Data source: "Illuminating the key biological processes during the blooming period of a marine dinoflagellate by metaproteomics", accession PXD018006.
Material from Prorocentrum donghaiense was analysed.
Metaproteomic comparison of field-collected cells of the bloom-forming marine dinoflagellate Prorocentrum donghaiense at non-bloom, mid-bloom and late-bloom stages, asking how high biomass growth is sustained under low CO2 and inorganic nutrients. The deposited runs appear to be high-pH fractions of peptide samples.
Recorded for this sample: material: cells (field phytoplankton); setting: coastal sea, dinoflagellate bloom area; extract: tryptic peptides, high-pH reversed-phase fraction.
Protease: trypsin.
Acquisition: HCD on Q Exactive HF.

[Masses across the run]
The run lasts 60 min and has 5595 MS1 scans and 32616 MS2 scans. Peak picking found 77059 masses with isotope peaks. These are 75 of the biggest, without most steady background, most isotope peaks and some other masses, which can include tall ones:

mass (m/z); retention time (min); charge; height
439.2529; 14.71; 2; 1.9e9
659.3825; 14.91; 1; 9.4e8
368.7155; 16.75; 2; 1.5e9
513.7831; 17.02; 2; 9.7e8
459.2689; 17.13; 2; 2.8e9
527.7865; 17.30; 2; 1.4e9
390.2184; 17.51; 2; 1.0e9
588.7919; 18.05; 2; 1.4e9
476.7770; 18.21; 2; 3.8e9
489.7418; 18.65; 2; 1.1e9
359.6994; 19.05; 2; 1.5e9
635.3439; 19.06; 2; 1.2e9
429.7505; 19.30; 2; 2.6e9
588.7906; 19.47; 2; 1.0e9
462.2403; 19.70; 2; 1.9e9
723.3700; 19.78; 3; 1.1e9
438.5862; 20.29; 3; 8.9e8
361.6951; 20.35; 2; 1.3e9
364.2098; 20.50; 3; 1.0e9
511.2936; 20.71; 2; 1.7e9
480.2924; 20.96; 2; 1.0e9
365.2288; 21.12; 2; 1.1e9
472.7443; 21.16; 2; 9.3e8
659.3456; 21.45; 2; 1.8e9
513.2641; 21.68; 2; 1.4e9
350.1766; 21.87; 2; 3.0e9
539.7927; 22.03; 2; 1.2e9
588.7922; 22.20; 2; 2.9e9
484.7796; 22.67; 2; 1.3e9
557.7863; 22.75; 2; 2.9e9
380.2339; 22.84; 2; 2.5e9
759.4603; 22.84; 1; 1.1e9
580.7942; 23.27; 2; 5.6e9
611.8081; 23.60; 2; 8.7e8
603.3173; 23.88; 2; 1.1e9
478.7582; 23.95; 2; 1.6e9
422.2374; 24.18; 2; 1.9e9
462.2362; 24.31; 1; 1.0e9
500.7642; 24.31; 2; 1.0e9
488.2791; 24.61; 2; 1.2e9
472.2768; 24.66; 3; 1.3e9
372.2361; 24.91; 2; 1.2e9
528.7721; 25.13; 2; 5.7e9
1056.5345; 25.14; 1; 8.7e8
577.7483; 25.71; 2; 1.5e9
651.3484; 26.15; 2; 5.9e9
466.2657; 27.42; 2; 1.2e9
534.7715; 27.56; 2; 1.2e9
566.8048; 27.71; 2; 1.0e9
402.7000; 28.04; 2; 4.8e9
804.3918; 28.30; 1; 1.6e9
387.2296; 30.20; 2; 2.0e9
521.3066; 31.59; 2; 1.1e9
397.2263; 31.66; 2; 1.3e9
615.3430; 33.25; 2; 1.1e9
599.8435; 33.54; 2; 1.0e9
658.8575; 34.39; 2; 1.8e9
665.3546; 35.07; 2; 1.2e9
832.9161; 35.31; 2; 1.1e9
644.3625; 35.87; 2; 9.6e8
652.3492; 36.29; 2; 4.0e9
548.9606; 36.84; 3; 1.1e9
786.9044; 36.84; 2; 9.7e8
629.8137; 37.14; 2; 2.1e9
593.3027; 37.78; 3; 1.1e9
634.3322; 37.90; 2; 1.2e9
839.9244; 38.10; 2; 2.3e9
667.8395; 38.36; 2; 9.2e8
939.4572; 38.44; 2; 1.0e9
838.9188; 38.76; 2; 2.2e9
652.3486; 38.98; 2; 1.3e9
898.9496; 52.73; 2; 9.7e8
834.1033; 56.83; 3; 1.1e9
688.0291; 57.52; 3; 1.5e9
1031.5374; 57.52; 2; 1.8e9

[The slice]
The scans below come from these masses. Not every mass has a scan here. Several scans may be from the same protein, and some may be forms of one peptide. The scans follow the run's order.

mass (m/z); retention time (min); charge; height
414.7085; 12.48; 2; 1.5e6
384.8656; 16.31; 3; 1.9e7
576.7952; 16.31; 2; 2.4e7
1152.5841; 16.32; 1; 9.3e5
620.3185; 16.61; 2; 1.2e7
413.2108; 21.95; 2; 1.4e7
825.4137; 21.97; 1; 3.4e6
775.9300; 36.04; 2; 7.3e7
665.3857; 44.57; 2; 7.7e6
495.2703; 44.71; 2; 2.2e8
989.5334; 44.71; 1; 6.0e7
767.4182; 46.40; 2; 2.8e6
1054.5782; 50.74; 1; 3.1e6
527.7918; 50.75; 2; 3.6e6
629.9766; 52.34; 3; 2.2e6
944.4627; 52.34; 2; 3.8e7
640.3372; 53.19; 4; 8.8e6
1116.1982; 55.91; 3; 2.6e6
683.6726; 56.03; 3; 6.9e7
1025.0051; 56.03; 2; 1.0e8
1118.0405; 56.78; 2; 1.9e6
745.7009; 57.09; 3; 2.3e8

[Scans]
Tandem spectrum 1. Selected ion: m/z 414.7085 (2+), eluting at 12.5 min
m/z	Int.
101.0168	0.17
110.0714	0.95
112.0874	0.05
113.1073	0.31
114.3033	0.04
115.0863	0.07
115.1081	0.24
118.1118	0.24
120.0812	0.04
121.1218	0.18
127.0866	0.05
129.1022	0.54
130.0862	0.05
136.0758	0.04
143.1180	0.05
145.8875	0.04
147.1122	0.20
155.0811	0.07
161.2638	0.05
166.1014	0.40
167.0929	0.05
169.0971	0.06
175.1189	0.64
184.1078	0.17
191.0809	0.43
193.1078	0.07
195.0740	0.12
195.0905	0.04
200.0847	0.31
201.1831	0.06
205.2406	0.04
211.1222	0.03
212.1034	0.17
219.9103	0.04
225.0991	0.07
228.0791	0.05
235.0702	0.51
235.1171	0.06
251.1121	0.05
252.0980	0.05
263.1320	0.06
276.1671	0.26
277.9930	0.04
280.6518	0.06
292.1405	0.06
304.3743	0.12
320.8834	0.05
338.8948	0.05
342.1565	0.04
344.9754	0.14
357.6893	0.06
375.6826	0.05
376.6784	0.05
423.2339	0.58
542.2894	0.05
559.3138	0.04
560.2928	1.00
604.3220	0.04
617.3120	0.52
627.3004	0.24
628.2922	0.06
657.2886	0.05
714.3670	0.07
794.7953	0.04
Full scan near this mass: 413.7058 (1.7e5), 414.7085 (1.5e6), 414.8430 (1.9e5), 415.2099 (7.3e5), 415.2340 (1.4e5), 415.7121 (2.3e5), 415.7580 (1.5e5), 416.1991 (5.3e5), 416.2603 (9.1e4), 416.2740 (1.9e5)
Suggested sequence: NPGHFTR
Conf.: very high
Alternative assignments: none
Protein: a variant or close relative of K Homology domain-containing protein (PCOR1329_LOCUS83563, A0ABN9YCT2, Prorocentrum cordatum)
Fragment annotation: 110.0714 (H immonium), 112.0874 (R-NH3 immonium), 120.0812 (F immonium), 127.0866 (internal PG-CO), 155.0811 (internal PG), 175.1189 (y1), 184.1078 (a2), 195.0740 (b2-NH3), 212.1034 (b2), 251.1121 (b3-H2O), 252.0980 (b3-NH3), 276.1671 (y2), 280.6518 (y4++), 292.1405 (internal PGH), 342.1565 (internal GHF), 357.6893 (y6++), 423.2339 (y3), 542.2894 (y4-H2O), 560.2928 (y4), 617.3120 (y5), 714.3670 (y6)

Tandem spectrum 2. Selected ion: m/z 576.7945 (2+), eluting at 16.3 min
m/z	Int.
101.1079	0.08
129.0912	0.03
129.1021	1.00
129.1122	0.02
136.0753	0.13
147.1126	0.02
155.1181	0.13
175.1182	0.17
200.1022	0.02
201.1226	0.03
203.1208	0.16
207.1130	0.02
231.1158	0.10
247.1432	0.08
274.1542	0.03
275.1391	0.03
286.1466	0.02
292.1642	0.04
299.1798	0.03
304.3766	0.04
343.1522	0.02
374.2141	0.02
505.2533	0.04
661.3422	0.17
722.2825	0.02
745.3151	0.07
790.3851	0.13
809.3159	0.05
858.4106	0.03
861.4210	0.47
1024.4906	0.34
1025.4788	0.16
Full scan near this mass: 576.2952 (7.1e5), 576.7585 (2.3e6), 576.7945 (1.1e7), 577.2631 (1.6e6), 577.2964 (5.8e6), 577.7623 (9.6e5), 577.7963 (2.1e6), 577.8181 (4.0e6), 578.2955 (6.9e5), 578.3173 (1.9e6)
Suggested sequence: KYAEGVMAQR
Conf.: very high
Alternative assignments: none
Protein: K Homology domain-containing protein (PCOR1329_LOCUS83563, A0ABN9YCT2, Prorocentrum cordatum)
Fragment annotation: 101.1079 (a1), 129.1122 (R immonium), 136.0753 (Y immonium), 175.1182 (y1), 200.1022 (internal AQ), 203.1208 (internal VM-CO), 231.1158 (internal VM), 274.1542 (b2-H2O), 275.1391 (b5++), 286.1466 (y2-NH3), 292.1642 (b2), 374.2141 (y3), 505.2533 (y4), 661.3422 (y6), 790.3851 (y7), 861.4210 (y8), 1024.4906 (y9)

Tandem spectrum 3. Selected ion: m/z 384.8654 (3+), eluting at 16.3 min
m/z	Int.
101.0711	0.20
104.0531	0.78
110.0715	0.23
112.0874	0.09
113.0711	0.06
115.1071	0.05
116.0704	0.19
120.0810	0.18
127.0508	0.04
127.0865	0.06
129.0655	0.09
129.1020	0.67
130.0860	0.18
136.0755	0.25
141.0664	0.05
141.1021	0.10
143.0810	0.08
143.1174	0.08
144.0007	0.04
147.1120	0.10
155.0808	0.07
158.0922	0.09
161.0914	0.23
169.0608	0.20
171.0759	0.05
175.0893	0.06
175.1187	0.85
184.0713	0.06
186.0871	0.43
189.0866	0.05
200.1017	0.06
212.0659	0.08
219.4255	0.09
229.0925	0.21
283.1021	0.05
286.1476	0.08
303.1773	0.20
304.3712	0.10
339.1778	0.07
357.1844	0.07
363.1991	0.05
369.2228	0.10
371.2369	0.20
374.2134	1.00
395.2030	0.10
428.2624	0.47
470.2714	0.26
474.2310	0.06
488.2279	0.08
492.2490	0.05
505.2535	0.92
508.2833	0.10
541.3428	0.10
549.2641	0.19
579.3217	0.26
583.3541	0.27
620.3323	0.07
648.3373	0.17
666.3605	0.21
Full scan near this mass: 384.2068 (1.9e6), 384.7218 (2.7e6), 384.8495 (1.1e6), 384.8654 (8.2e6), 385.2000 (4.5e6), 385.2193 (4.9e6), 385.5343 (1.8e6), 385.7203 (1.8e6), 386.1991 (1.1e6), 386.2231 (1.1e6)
Same neutral mass as scan 2, at another charge and at about the same time. Recurring here: that scan's y1, y3 and y4.
Suggested sequence: KYAEGVMAQR
Conf.: very high
Alternative assignments: none
Protein: K Homology domain-containing protein (PCOR1329_LOCUS83563, A0ABN9YCT2, Prorocentrum cordatum)
Fragment annotation: 101.0711 (Q immonium), 104.0531 (M immonium), 112.0874 (R-NH3 immonium), 136.0755 (Y immonium), 158.0922 (y1-NH3), 175.1187 (y1), 200.1017 (internal AQ), 286.1476 (y2-NH3), 303.1773 (y2), 357.1844 (y3-NH3), 363.1991 (b3), 374.2134 (y3), 474.2310 (b4-H2O), 488.2279 (y4-NH3), 492.2490 (b4), 505.2535 (y4), 549.2641 (b5), 648.3373 (b6)

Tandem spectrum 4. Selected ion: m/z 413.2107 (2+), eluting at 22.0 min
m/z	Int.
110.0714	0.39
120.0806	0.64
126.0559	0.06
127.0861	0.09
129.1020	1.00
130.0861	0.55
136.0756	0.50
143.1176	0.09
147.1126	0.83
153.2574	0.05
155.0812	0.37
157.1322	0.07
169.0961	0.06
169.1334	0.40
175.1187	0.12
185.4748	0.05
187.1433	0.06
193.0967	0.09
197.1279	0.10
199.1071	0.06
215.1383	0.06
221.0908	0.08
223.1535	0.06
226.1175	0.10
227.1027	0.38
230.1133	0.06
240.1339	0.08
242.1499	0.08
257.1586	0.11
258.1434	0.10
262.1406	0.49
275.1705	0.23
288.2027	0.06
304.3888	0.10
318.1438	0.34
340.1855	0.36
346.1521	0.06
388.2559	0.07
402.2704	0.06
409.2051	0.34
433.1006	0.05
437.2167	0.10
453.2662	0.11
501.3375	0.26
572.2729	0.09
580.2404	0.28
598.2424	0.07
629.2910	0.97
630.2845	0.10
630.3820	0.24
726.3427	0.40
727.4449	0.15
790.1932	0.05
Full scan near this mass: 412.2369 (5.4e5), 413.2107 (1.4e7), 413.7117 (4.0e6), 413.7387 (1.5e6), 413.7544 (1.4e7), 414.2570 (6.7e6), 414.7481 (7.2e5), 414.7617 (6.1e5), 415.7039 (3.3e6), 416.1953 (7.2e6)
Suggested sequence: VPGYFDK
Conf.: very high
Alternative assignments: none
Protein: a variant or close relative of K Homology domain-containing protein (PCOR1329_LOCUS83563, A0ABN9YCT2, Prorocentrum cordatum)
Fragment annotation: 120.0806 (F immonium), 127.0861 (internal PG-CO), 129.1020 (y1-H2O), 130.0861 (y1-NH3), 136.0756 (Y immonium), 147.1126 (y1), 155.0812 (internal PG), 169.1334 (a2), 193.0967 (internal GY-CO), 197.1279 (b2), 221.0908 (internal GY), 262.1406 (y2), 318.1438 (internal PGY), 409.2051 (y3), 572.2729 (y4), 580.2404 (internal PGYFD), 629.2910 (y5), 726.3427 (y6)

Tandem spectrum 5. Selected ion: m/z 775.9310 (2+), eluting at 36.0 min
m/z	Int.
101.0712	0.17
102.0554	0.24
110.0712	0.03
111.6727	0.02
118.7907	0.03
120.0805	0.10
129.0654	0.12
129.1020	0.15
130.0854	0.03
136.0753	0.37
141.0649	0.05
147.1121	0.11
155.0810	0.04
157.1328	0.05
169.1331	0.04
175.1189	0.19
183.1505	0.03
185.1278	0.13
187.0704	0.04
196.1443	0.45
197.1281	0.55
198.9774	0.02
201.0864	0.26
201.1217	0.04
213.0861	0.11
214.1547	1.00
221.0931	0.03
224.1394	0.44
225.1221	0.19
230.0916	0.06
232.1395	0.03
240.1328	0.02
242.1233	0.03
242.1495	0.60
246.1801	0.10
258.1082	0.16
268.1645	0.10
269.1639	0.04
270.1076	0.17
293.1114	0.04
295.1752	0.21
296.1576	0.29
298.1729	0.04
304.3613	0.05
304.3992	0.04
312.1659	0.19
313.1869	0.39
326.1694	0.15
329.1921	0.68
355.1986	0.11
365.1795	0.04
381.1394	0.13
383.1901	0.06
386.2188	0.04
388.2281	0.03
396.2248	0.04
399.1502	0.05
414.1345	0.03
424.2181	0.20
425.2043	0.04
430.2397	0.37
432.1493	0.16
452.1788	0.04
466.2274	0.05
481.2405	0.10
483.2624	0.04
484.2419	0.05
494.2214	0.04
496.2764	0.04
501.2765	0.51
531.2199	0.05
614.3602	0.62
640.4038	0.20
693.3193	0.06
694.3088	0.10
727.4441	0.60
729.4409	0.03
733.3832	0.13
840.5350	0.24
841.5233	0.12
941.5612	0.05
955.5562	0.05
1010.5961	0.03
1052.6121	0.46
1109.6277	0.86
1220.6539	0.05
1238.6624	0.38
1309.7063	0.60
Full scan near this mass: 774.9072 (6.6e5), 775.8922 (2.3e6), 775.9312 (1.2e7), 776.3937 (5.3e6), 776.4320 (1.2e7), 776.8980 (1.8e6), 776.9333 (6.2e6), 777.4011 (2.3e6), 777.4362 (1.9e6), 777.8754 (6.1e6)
Suggested sequence: QLAEGPEIVIATPGR
Conf.: high
Alternative assignments: none
Protein: RNA helicase (PCOR1329_LOCUS18340, A0ABN9RAK6, Prorocentrum cordatum)
Fragment annotation: 101.0712 (a1), 102.0554 (E immonium), 155.0810 (internal GP), 157.1328 (internal LA-CO), 175.1189 (y1), 185.1278 (internal LA), 187.0704 (internal EG), 201.0864 (internal AE), 214.1547 (a2), 224.1394 (b2-H2O), 225.1221 (b2-NH3), 232.1395 (y2), 242.1495 (b2), 258.1082 (internal AEG), 295.1752 (b3-H2O), 296.1576 (b3-NH3), 312.1659 (y3-NH3), 313.1869 (b3), 329.1921 (y3), 424.2181 (b4-H2O), 425.2043 (b4-NH3), 430.2397 (y4), 481.2405 (b5-H2O), 483.2624 (y5-H2O), 501.2765 (y5), 614.3602 (y6), 955.5562 (y9), 1052.6121 (y10), 1109.6277 (y11), 1220.6539 (y12-H2O), 1238.6624 (y12), 1309.7063 (y13)

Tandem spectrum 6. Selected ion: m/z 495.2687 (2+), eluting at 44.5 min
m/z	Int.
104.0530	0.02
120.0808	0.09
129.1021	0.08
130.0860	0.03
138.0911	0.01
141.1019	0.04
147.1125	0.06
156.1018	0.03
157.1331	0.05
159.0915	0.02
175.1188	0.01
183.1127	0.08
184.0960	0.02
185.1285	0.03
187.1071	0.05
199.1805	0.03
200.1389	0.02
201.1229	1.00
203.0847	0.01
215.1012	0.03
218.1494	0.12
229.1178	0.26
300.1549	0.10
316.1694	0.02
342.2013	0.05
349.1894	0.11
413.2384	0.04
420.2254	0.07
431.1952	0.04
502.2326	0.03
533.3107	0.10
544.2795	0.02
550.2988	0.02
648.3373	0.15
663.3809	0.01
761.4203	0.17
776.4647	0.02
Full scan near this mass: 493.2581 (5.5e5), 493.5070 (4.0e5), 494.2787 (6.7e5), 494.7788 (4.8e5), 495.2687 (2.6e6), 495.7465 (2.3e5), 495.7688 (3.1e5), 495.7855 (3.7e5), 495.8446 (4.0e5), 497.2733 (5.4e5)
Suggested sequence: DLLDLAMAK
Conf.: very high
Alternative assignments: none
Protein: Ribosomal eL28/Mak16 domain-containing protein (PCOR1329_LOCUS62414, A0ABN9VYV7, Prorocentrum cordatum)
Fragment annotation: 104.0530 (M immonium), 129.1021 (y1-H2O), 130.0860 (y1-NH3), 147.1125 (y1), 157.1331 (internal LA-CO), 185.1285 (internal LA), 200.1389 (y2-H2O), 201.1229 (a2), 203.0847 (internal AM), 218.1494 (y2), 229.1178 (b2), 300.1549 (internal DLA), 316.1694 (internal LAM), 342.2013 (b3), 349.1894 (y3), 413.2384 (internal LDLA), 420.2254 (y4), 431.1952 (internal DLAM), 533.3107 (y5), 648.3373 (y6), 761.4203 (y7)

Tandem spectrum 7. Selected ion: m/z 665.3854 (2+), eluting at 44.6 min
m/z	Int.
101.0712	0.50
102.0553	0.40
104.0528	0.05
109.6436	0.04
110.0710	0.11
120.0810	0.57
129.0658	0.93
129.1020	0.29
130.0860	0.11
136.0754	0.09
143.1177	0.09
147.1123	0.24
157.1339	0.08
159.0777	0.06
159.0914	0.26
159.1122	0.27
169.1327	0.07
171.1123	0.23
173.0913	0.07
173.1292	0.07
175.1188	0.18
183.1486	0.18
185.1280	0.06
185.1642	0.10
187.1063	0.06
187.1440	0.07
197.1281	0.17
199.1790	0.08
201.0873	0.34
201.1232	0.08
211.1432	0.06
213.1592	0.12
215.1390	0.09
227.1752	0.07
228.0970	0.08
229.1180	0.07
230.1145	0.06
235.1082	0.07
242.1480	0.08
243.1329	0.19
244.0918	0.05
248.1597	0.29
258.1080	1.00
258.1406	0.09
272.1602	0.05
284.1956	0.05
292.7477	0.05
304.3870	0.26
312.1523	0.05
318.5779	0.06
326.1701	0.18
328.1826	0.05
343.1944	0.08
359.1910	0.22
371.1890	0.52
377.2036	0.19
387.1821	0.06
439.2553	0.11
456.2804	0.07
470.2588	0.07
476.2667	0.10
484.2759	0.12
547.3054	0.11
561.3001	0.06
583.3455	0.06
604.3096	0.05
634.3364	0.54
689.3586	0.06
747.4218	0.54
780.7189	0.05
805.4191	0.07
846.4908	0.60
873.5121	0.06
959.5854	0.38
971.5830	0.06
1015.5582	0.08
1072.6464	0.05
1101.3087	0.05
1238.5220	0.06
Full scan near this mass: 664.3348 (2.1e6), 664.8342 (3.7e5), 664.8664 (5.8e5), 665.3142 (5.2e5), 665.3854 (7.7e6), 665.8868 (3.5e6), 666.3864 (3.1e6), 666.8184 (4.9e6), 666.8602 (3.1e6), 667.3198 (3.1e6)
Suggested sequence: GAELLVLSAVETK
Conf.: very high
Alternative assignments: none
Protein: K Homology domain-containing protein (PCOR1329_LOCUS83563, A0ABN9YCT2, Prorocentrum cordatum)
Fragment annotation: 101.0712 (a2), 102.0553 (E immonium), 129.0658 (b2), 129.1020 (y1-H2O), 130.0860 (y1-NH3), 143.1177 (internal AV-CO), 147.1123 (y1), 159.0777 (internal SA), 171.1123 (internal AV), 173.0913 (internal AE-CO), 173.1292 (internal LS-CO), 185.1642 (internal LV-CO), 199.1790 (internal LL-CO), 201.0873 (internal AE), 201.1232 (internal LS), 213.1592 (internal LV), 215.1390 (internal EL-CO), 227.1752 (internal LL), 229.1180 (internal VE), 230.1145 (a3), 243.1329 (internal EL), 248.1597 (y2), 258.1080 (b3), 272.1602 (internal LSA), 343.1944 (a4), 359.1910 (y3-H2O), 371.1890 (b4), 377.2036 (y3), 456.2804 (a5), 476.2667 (y4), 484.2759 (b5), 547.3054 (y5), 583.3455 (b6), 634.3364 (y6), 747.4218 (y7), 846.4908 (y8), 959.5854 (y9), 1072.6464 (y10)

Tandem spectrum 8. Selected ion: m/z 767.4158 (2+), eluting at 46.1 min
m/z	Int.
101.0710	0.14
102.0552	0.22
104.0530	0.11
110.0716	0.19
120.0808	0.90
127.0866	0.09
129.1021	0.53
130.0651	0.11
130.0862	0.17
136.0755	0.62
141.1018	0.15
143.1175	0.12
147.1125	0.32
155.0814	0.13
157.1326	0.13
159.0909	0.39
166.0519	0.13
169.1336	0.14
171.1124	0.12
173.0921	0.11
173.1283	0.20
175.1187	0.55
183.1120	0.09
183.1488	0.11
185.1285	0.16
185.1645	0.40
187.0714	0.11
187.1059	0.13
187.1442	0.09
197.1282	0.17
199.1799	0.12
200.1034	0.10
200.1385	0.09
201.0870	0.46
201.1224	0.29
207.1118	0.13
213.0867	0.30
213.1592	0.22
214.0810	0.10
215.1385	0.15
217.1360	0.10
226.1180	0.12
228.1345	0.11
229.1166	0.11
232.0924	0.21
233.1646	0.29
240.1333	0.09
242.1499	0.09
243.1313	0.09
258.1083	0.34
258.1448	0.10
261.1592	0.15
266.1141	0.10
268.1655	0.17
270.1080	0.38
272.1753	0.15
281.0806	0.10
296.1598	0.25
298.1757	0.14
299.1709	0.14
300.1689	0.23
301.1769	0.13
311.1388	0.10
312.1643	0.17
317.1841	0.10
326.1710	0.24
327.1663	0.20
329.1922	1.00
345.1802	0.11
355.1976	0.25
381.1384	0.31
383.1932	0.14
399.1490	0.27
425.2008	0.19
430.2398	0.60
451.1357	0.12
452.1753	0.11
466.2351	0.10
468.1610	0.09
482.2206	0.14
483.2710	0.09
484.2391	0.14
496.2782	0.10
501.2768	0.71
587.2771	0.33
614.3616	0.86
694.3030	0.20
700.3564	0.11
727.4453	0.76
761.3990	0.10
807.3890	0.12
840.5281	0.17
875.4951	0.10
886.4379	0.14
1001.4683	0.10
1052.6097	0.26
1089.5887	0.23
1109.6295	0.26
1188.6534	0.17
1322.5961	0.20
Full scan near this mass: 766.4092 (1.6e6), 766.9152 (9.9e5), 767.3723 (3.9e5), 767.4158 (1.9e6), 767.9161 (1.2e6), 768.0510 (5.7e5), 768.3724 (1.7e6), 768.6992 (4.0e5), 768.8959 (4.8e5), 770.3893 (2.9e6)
Relative to scan 5, this peptide measures about 17.03 Da lighter. The peaks in common include scan 5's y1, y3, y4, y5, y6, y10 and y11. Moved by the same mass: scan 5's b3 to 296.1598.
Suggested sequence: [-17.0265]-QLAEGPEIVIATPGR
Conf.: moderate
Alternative assignments: [-17.0265]-QLAEGPEVIIATPGR (very low)
Protein: RNA helicase (PCOR1329_LOCUS18340, A0ABN9RAK6, Prorocentrum cordatum), if the peptide is right
Fragment annotation, taking the likeliest candidate: 101.0710 (Q immonium), 102.0552 (E immonium), 175.1187 (y1), 197.1282 (a2), 207.1118 (b2-H2O), 258.1083 (internal AEG), 268.1655 (a3), 296.1598 (b3), 312.1643 (y3-NH3), 327.1663 (internal ATPG), 329.1922 (y3), 425.2008 (b4), 430.2398 (y4), 482.2206 (b5), 483.2710 (y5-H2O), 501.2768 (y5), 614.3616 (y6), 1052.6097 (y10), 1109.6295 (y11)

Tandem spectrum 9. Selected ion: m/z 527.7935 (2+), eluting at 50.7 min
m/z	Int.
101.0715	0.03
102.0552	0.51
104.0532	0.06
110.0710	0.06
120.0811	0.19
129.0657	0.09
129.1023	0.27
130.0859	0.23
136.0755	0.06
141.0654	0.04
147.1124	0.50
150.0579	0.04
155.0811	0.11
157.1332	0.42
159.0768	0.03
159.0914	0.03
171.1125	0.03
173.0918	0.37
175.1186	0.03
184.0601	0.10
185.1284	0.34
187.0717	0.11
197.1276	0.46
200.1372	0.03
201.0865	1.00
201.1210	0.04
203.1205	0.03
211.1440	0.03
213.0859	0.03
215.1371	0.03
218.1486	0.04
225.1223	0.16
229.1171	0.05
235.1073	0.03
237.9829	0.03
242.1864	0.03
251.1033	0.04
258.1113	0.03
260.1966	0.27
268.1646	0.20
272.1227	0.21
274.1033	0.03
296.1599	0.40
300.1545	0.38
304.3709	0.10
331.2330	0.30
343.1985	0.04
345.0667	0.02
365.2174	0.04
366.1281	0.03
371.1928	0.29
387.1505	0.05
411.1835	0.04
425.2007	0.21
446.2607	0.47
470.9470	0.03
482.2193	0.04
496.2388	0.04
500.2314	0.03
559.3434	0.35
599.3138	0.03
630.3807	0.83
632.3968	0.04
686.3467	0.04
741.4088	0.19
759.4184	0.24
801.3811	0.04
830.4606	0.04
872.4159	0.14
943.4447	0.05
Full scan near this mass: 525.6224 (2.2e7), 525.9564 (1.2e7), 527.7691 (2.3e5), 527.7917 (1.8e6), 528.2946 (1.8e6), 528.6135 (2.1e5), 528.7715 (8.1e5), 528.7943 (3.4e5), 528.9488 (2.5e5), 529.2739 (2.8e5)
Suggested sequence: [-17.0265]-QLAEAIDALK
Conf.: very high
Alternative assignments: none
Protein: Uncharacterized protein (PCOR1329_LOCUS2602, A0ABN9PK03, Prorocentrum cordatum)
Fragment annotation: 101.0715 (Q immonium), 102.0552 (E immonium), 129.1023 (y1-H2O), 130.0859 (y1-NH3), 147.1124 (y1), 157.1332 (internal LA-CO), 159.0768 (internal DA-CO), 173.0918 (internal AE-CO), 185.1284 (internal LA), 187.0717 (internal DA), 197.1276 (a2), 201.0865 (internal AE), 201.1210 (internal ID-CO), 225.1223 (b2), 229.1171 (internal ID), 242.1864 (y2-H2O), 260.1966 (y2), 268.1646 (a3), 272.1227 (internal AEA), 296.1599 (b3), 300.1545 (internal AID), 331.2330 (y3), 371.1928 (internal AIDA), 425.2007 (b4), 446.2607 (y4), 496.2388 (b5), 559.3434 (y5), 630.3807 (y6), 741.4088 (y7-H2O), 759.4184 (y7), 830.4606 (y8)

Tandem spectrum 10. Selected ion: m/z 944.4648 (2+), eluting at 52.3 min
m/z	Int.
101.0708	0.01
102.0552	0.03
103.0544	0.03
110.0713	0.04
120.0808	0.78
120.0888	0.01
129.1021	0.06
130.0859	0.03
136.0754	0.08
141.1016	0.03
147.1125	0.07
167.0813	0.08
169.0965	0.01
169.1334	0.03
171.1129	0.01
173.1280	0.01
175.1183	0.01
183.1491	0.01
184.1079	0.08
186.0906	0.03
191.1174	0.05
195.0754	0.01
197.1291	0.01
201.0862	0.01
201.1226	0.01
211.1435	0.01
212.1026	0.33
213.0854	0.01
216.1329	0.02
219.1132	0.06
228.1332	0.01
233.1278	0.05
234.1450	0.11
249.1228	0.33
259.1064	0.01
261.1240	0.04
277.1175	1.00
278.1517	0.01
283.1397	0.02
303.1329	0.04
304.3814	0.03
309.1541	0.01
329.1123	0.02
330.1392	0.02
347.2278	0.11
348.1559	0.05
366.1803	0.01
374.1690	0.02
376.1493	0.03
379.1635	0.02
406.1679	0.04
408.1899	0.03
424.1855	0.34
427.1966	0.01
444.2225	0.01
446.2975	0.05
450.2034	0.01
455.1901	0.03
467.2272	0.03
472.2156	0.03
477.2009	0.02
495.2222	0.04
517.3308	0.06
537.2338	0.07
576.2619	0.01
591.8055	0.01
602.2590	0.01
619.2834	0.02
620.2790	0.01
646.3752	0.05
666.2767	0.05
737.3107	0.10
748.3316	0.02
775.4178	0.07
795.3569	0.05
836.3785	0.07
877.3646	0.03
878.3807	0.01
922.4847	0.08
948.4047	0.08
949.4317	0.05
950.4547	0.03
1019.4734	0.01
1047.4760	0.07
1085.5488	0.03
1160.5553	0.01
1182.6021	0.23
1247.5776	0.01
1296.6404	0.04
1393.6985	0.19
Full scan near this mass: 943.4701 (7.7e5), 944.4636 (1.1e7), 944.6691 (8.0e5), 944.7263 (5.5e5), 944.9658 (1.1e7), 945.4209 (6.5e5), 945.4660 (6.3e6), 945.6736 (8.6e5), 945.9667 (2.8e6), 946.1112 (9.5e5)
Suggested sequence: FEFAPNPYFEEAVLSK
Conf.: very high
Alternative assignments: none
Protein: Nucleosome assembly protein (PCOR1329_LOCUS72183, A0ABN9X018, Prorocentrum cordatum)
Fragment annotation: 102.0552 (E immonium), 120.0808 (F immonium), 129.1021 (y1-H2O), 130.0859 (y1-NH3), 136.0754 (Y immonium), 141.1016 (internal AP-CO), 147.1125 (y1), 169.0965 (internal AP), 171.1129 (internal AV), 173.1280 (internal LS-CO), 184.1079 (internal PN-CO), 191.1174 (internal FA-CO), 201.0862 (internal EA), 201.1226 (internal LS), 212.1026 (internal PN), 216.1329 (y2-H2O), 219.1132 (internal FA), 233.1278 (internal PY-CO), 234.1450 (y2), 249.1228 (a2), 259.1064 (b2-H2O), 261.1240 (internal PY), 277.1175 (b2), 283.1397 (internal APN), 309.1541 (internal PNP), 347.2278 (y3), 348.1559 (internal EFA), 408.1899 (internal PYF), 424.1855 (b3), 446.2975 (y4), 467.2272 (a4), 472.2156 (internal PNPY), 495.2222 (b4), 517.3308 (y5), 537.2338 (internal PYFE), 591.8055 (y10++), 619.2834 (internal PNPYF), 646.3752 (y6), 666.2767 (internal PYFEE), 737.3107 (internal PYFEEA), 748.3316 (internal PNPYFE), 775.4178 (y7), 922.4847 (y8), 1085.5488 (y9), 1182.6021 (y10), 1296.6404 (y11), 1393.6985 (y12)

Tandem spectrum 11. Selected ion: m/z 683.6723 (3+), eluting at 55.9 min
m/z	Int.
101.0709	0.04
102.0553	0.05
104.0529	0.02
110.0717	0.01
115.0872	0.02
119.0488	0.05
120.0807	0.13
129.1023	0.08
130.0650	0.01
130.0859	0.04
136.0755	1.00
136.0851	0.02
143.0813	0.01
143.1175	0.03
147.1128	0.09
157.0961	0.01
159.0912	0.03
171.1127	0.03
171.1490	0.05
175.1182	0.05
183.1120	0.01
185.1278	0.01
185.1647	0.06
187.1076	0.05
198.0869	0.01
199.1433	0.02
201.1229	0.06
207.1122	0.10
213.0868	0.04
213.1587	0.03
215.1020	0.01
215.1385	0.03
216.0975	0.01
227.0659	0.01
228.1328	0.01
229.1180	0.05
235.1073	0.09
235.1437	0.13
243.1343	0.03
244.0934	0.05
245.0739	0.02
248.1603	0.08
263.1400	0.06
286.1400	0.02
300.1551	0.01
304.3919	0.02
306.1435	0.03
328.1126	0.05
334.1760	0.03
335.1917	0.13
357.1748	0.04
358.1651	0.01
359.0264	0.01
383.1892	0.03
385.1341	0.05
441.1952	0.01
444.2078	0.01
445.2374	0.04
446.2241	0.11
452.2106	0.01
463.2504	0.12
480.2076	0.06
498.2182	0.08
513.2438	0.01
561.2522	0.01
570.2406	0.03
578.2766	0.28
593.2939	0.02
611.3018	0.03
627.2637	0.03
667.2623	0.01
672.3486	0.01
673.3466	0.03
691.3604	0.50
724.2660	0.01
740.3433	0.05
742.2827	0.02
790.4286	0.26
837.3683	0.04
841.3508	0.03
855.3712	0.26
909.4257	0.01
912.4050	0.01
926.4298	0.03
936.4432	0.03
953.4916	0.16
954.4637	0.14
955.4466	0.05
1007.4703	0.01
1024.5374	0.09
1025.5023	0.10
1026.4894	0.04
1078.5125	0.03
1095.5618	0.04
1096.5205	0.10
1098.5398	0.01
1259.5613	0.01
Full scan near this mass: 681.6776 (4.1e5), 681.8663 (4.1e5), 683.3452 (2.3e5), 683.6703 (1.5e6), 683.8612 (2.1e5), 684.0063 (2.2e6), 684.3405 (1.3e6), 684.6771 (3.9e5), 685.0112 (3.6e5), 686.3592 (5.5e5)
Suggested sequence: no reliable match

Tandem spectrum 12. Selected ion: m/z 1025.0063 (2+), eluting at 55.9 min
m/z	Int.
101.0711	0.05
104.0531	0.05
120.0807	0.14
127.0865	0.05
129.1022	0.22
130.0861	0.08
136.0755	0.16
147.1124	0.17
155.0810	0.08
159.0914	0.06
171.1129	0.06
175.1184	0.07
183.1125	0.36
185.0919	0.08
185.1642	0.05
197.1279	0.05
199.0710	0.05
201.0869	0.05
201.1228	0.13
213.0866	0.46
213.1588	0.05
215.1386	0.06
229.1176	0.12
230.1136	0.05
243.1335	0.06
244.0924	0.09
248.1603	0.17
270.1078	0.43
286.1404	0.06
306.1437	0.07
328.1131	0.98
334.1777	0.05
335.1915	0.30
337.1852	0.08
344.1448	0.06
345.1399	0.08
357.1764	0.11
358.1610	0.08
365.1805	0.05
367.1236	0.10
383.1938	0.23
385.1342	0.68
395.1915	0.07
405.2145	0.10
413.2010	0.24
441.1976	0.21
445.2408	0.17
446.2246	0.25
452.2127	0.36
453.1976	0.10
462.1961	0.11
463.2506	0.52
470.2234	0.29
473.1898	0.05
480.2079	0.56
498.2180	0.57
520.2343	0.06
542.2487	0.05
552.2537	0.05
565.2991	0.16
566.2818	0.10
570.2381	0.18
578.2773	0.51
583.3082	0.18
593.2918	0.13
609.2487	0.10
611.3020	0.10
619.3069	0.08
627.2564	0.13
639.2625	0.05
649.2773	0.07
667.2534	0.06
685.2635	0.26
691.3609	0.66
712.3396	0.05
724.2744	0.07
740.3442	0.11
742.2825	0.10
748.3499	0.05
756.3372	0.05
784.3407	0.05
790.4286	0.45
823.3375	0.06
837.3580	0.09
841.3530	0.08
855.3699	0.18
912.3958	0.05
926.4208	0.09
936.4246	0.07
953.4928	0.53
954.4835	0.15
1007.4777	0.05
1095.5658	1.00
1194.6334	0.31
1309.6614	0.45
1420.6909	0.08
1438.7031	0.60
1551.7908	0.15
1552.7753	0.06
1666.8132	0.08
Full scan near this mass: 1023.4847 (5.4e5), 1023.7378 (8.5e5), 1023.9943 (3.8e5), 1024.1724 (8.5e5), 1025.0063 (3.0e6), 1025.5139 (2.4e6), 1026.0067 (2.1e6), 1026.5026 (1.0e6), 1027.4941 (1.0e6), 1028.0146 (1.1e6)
Suggested sequence: unassigned

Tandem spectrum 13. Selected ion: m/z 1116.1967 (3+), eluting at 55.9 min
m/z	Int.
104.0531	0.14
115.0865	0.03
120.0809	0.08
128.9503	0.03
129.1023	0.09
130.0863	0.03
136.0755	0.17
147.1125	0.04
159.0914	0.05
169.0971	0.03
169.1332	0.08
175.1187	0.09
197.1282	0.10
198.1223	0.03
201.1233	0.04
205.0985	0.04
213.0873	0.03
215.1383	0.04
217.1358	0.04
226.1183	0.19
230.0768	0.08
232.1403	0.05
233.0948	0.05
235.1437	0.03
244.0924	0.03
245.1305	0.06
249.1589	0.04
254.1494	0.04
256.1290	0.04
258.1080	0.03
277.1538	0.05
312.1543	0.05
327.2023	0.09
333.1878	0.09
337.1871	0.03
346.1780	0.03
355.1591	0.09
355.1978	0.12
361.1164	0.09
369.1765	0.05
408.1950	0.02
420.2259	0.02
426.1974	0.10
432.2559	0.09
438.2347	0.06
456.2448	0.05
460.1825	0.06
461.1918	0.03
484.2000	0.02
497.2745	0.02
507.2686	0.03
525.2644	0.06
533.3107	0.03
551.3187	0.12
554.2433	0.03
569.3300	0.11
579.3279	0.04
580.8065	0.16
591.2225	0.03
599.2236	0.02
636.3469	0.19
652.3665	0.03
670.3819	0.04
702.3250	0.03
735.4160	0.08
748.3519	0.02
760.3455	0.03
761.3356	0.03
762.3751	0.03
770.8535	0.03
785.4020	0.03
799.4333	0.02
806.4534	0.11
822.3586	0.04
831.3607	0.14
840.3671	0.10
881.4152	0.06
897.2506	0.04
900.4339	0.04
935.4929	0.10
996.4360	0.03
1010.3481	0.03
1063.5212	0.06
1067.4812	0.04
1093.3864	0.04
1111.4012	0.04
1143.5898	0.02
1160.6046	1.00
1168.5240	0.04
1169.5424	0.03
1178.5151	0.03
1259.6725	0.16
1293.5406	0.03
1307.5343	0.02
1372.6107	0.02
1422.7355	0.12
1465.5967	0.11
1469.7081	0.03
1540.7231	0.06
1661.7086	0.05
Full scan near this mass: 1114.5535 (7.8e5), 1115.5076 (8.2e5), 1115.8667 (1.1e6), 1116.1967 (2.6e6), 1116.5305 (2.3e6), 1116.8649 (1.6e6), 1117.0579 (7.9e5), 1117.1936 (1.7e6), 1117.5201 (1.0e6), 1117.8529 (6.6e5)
Suggested sequence: TGPVTITDDYDDGDLTMLYVPQEAVGFVTGR as its M+1 isotope
Conf.: high
Alternative assignments: none
Fragment annotation: 104.0531 (M immonium), 120.0809 (F immonium), 136.0755 (Y immonium), 169.1332 (internal PV-CO), 175.1187 (y1), 197.1282 (internal PV), 198.1223 (internal PQ-CO), 201.1233 (internal VT), 205.0985 (internal GF), 215.1383 (internal TI), 217.1358 (internal ML-CO), 226.1183 (internal PQ), 232.1403 (y2), 233.0948 (internal TM), 245.1305 (internal ML), 249.1589 (internal LY-CO), 254.1494 (internal GPV), 256.1290 (b3), 258.1080 (internal QE), 277.1538 (internal LY), 327.2023 (a4), 333.1878 (y3), 337.1871 (b4-H2O), 346.1780 (internal LTM), 355.1591 (internal PQE), 355.1978 (b4), 408.1950 (internal MLY), 426.1974 (internal PQEA), 432.2559 (y4), 438.2347 (b5-H2O), 456.2448 (b5), 525.2644 (internal PQEAV), 551.3187 (b6-H2O), 569.3300 (b6), 579.3279 (y5), 580.8065 (y11++), 636.3469 (y6), 652.3665 (b7-H2O), 670.3819 (b7), 735.4160 (y7), 785.4020 (b8), 806.4534 (y8), 900.4339 (b9), 935.4929 (y9), 1160.6046 (y11), 1178.5151 (b11), 1259.6725 (y12), 1293.5406 (b12), 1422.7355 (y13), 1465.5967 (b14), 1661.7086 (b16-H2O)

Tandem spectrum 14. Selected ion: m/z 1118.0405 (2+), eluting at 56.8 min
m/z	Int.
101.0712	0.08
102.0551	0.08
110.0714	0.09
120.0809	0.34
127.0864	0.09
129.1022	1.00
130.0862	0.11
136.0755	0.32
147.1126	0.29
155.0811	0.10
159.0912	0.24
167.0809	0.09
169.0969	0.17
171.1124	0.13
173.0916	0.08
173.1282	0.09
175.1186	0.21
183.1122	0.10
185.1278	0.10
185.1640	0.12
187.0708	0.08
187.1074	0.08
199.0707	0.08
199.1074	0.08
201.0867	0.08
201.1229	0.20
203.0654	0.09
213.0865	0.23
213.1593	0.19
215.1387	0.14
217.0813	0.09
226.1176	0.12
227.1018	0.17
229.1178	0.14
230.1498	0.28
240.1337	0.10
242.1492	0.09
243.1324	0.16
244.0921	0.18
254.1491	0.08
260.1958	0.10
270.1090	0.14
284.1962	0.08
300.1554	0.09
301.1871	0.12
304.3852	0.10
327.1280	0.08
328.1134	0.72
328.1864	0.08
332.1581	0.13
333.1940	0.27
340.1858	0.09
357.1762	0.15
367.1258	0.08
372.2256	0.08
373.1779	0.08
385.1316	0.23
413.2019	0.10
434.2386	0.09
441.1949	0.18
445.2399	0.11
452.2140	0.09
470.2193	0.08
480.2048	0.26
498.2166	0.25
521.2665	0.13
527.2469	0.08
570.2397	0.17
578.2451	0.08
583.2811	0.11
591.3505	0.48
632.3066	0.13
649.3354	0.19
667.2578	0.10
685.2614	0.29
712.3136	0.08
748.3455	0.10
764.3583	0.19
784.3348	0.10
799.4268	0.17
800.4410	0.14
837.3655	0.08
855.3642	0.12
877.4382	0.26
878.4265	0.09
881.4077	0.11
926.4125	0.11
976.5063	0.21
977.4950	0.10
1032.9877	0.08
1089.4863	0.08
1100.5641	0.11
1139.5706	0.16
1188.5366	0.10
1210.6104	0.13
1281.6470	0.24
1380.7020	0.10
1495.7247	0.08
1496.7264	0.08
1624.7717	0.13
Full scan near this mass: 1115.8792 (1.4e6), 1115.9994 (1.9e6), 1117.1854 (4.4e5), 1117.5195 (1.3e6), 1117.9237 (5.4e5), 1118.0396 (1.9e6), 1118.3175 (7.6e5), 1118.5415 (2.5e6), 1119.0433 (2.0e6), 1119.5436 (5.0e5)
Suggested sequence: not identified

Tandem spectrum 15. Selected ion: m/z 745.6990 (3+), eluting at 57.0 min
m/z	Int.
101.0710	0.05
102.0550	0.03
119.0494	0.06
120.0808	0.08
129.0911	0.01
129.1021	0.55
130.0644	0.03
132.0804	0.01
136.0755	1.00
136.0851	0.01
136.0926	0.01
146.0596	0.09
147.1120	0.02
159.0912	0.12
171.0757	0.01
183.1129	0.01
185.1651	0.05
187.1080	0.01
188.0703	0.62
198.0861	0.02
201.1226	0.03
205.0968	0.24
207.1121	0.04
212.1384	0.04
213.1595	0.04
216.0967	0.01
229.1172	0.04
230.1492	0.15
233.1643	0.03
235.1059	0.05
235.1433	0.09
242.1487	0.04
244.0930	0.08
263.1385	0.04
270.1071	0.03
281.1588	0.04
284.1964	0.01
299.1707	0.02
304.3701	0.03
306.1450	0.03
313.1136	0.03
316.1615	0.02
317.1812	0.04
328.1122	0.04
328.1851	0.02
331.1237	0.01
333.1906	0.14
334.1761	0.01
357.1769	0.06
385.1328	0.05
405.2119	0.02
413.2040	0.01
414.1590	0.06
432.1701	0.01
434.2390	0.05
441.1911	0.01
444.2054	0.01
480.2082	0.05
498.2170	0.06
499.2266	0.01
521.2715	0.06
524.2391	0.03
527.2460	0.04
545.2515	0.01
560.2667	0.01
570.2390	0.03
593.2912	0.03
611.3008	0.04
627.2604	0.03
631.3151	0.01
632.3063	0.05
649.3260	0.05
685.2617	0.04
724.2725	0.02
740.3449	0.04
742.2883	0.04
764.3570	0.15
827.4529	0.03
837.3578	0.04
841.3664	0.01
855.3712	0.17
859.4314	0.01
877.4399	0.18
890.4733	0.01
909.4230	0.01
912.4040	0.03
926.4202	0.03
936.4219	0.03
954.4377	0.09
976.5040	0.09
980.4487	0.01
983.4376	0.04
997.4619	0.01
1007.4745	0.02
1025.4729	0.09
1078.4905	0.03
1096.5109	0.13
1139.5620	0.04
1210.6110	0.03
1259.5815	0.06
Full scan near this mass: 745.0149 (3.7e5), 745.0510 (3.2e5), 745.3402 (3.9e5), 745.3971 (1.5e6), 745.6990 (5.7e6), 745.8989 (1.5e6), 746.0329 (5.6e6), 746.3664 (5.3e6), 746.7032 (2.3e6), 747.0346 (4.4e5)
Suggested sequence: unassigned

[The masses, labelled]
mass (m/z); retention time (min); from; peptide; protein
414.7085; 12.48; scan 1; NPGHFTR; a variant or close relative of K Homology domain-containing protein (A0ABN9YCT2)
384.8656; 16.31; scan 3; KYAEGVMAQR; K Homology domain-containing protein (A0ABN9YCT2)
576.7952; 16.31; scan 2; KYAEGVMAQR; K Homology domain-containing protein (A0ABN9YCT2)
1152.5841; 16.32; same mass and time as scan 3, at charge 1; KYAEGVMAQR; K Homology domain-containing protein (A0ABN9YCT2)
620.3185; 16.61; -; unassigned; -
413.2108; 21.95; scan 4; VPGYFDK; a variant or close relative of K Homology domain-containing protein (A0ABN9YCT2)
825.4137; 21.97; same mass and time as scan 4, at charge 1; VPGYFDK; a variant or close relative of K Homology domain-containing protein (A0ABN9YCT2)
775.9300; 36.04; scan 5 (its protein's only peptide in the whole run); QLAEGPEIVIATPGR; RNA helicase (A0ABN9RAK6) (rests on one peptide)
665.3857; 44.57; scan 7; GAELLVLSAVETK; K Homology domain-containing protein (A0ABN9YCT2)
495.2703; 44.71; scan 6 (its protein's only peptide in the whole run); DLLDLAMAK; Ribosomal eL28/Mak16 domain-containing protein (A0ABN9VYV7) (rests on one peptide)
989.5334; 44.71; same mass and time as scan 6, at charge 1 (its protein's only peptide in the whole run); DLLDLAMAK; Ribosomal eL28/Mak16 domain-containing protein (A0ABN9VYV7) (rests on one peptide)
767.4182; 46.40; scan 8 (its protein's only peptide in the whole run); [-17.0265]-QLAEGPEIVIATPGR (uncertain); RNA helicase (A0ABN9RAK6), if the peptide is right (rests on one peptide)
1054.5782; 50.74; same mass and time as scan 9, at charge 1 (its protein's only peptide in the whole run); [-17.0265]-QLAEAIDALK; Uncharacterized protein (A0ABN9PK03) (rests on one peptide)
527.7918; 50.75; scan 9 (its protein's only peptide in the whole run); [-17.0265]-QLAEAIDALK; Uncharacterized protein (A0ABN9PK03) (rests on one peptide)
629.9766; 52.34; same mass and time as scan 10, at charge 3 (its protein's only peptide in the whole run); FEFAPNPYFEEAVLSK; Nucleosome assembly protein (A0ABN9X018) (rests on one peptide)
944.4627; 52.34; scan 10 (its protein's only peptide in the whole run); FEFAPNPYFEEAVLSK; Nucleosome assembly protein (A0ABN9X018) (rests on one peptide)
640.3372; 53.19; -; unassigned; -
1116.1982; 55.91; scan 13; TGPVTITDDYDDGDLTMLYVPQEAVGFVTGR as its M+1 isotope; -
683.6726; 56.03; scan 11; unassigned; -
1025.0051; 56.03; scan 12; unassigned; -
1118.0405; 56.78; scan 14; unassigned; -
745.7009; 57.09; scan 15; unassigned; -

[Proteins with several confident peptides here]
- Scans 1, 2, 3, 4 and 7: 4 peptides of K Homology domain-containing protein (PCOR1329_LOCUS83563, A0ABN9YCT2, Prorocentrum cordatum) or of its close relatives.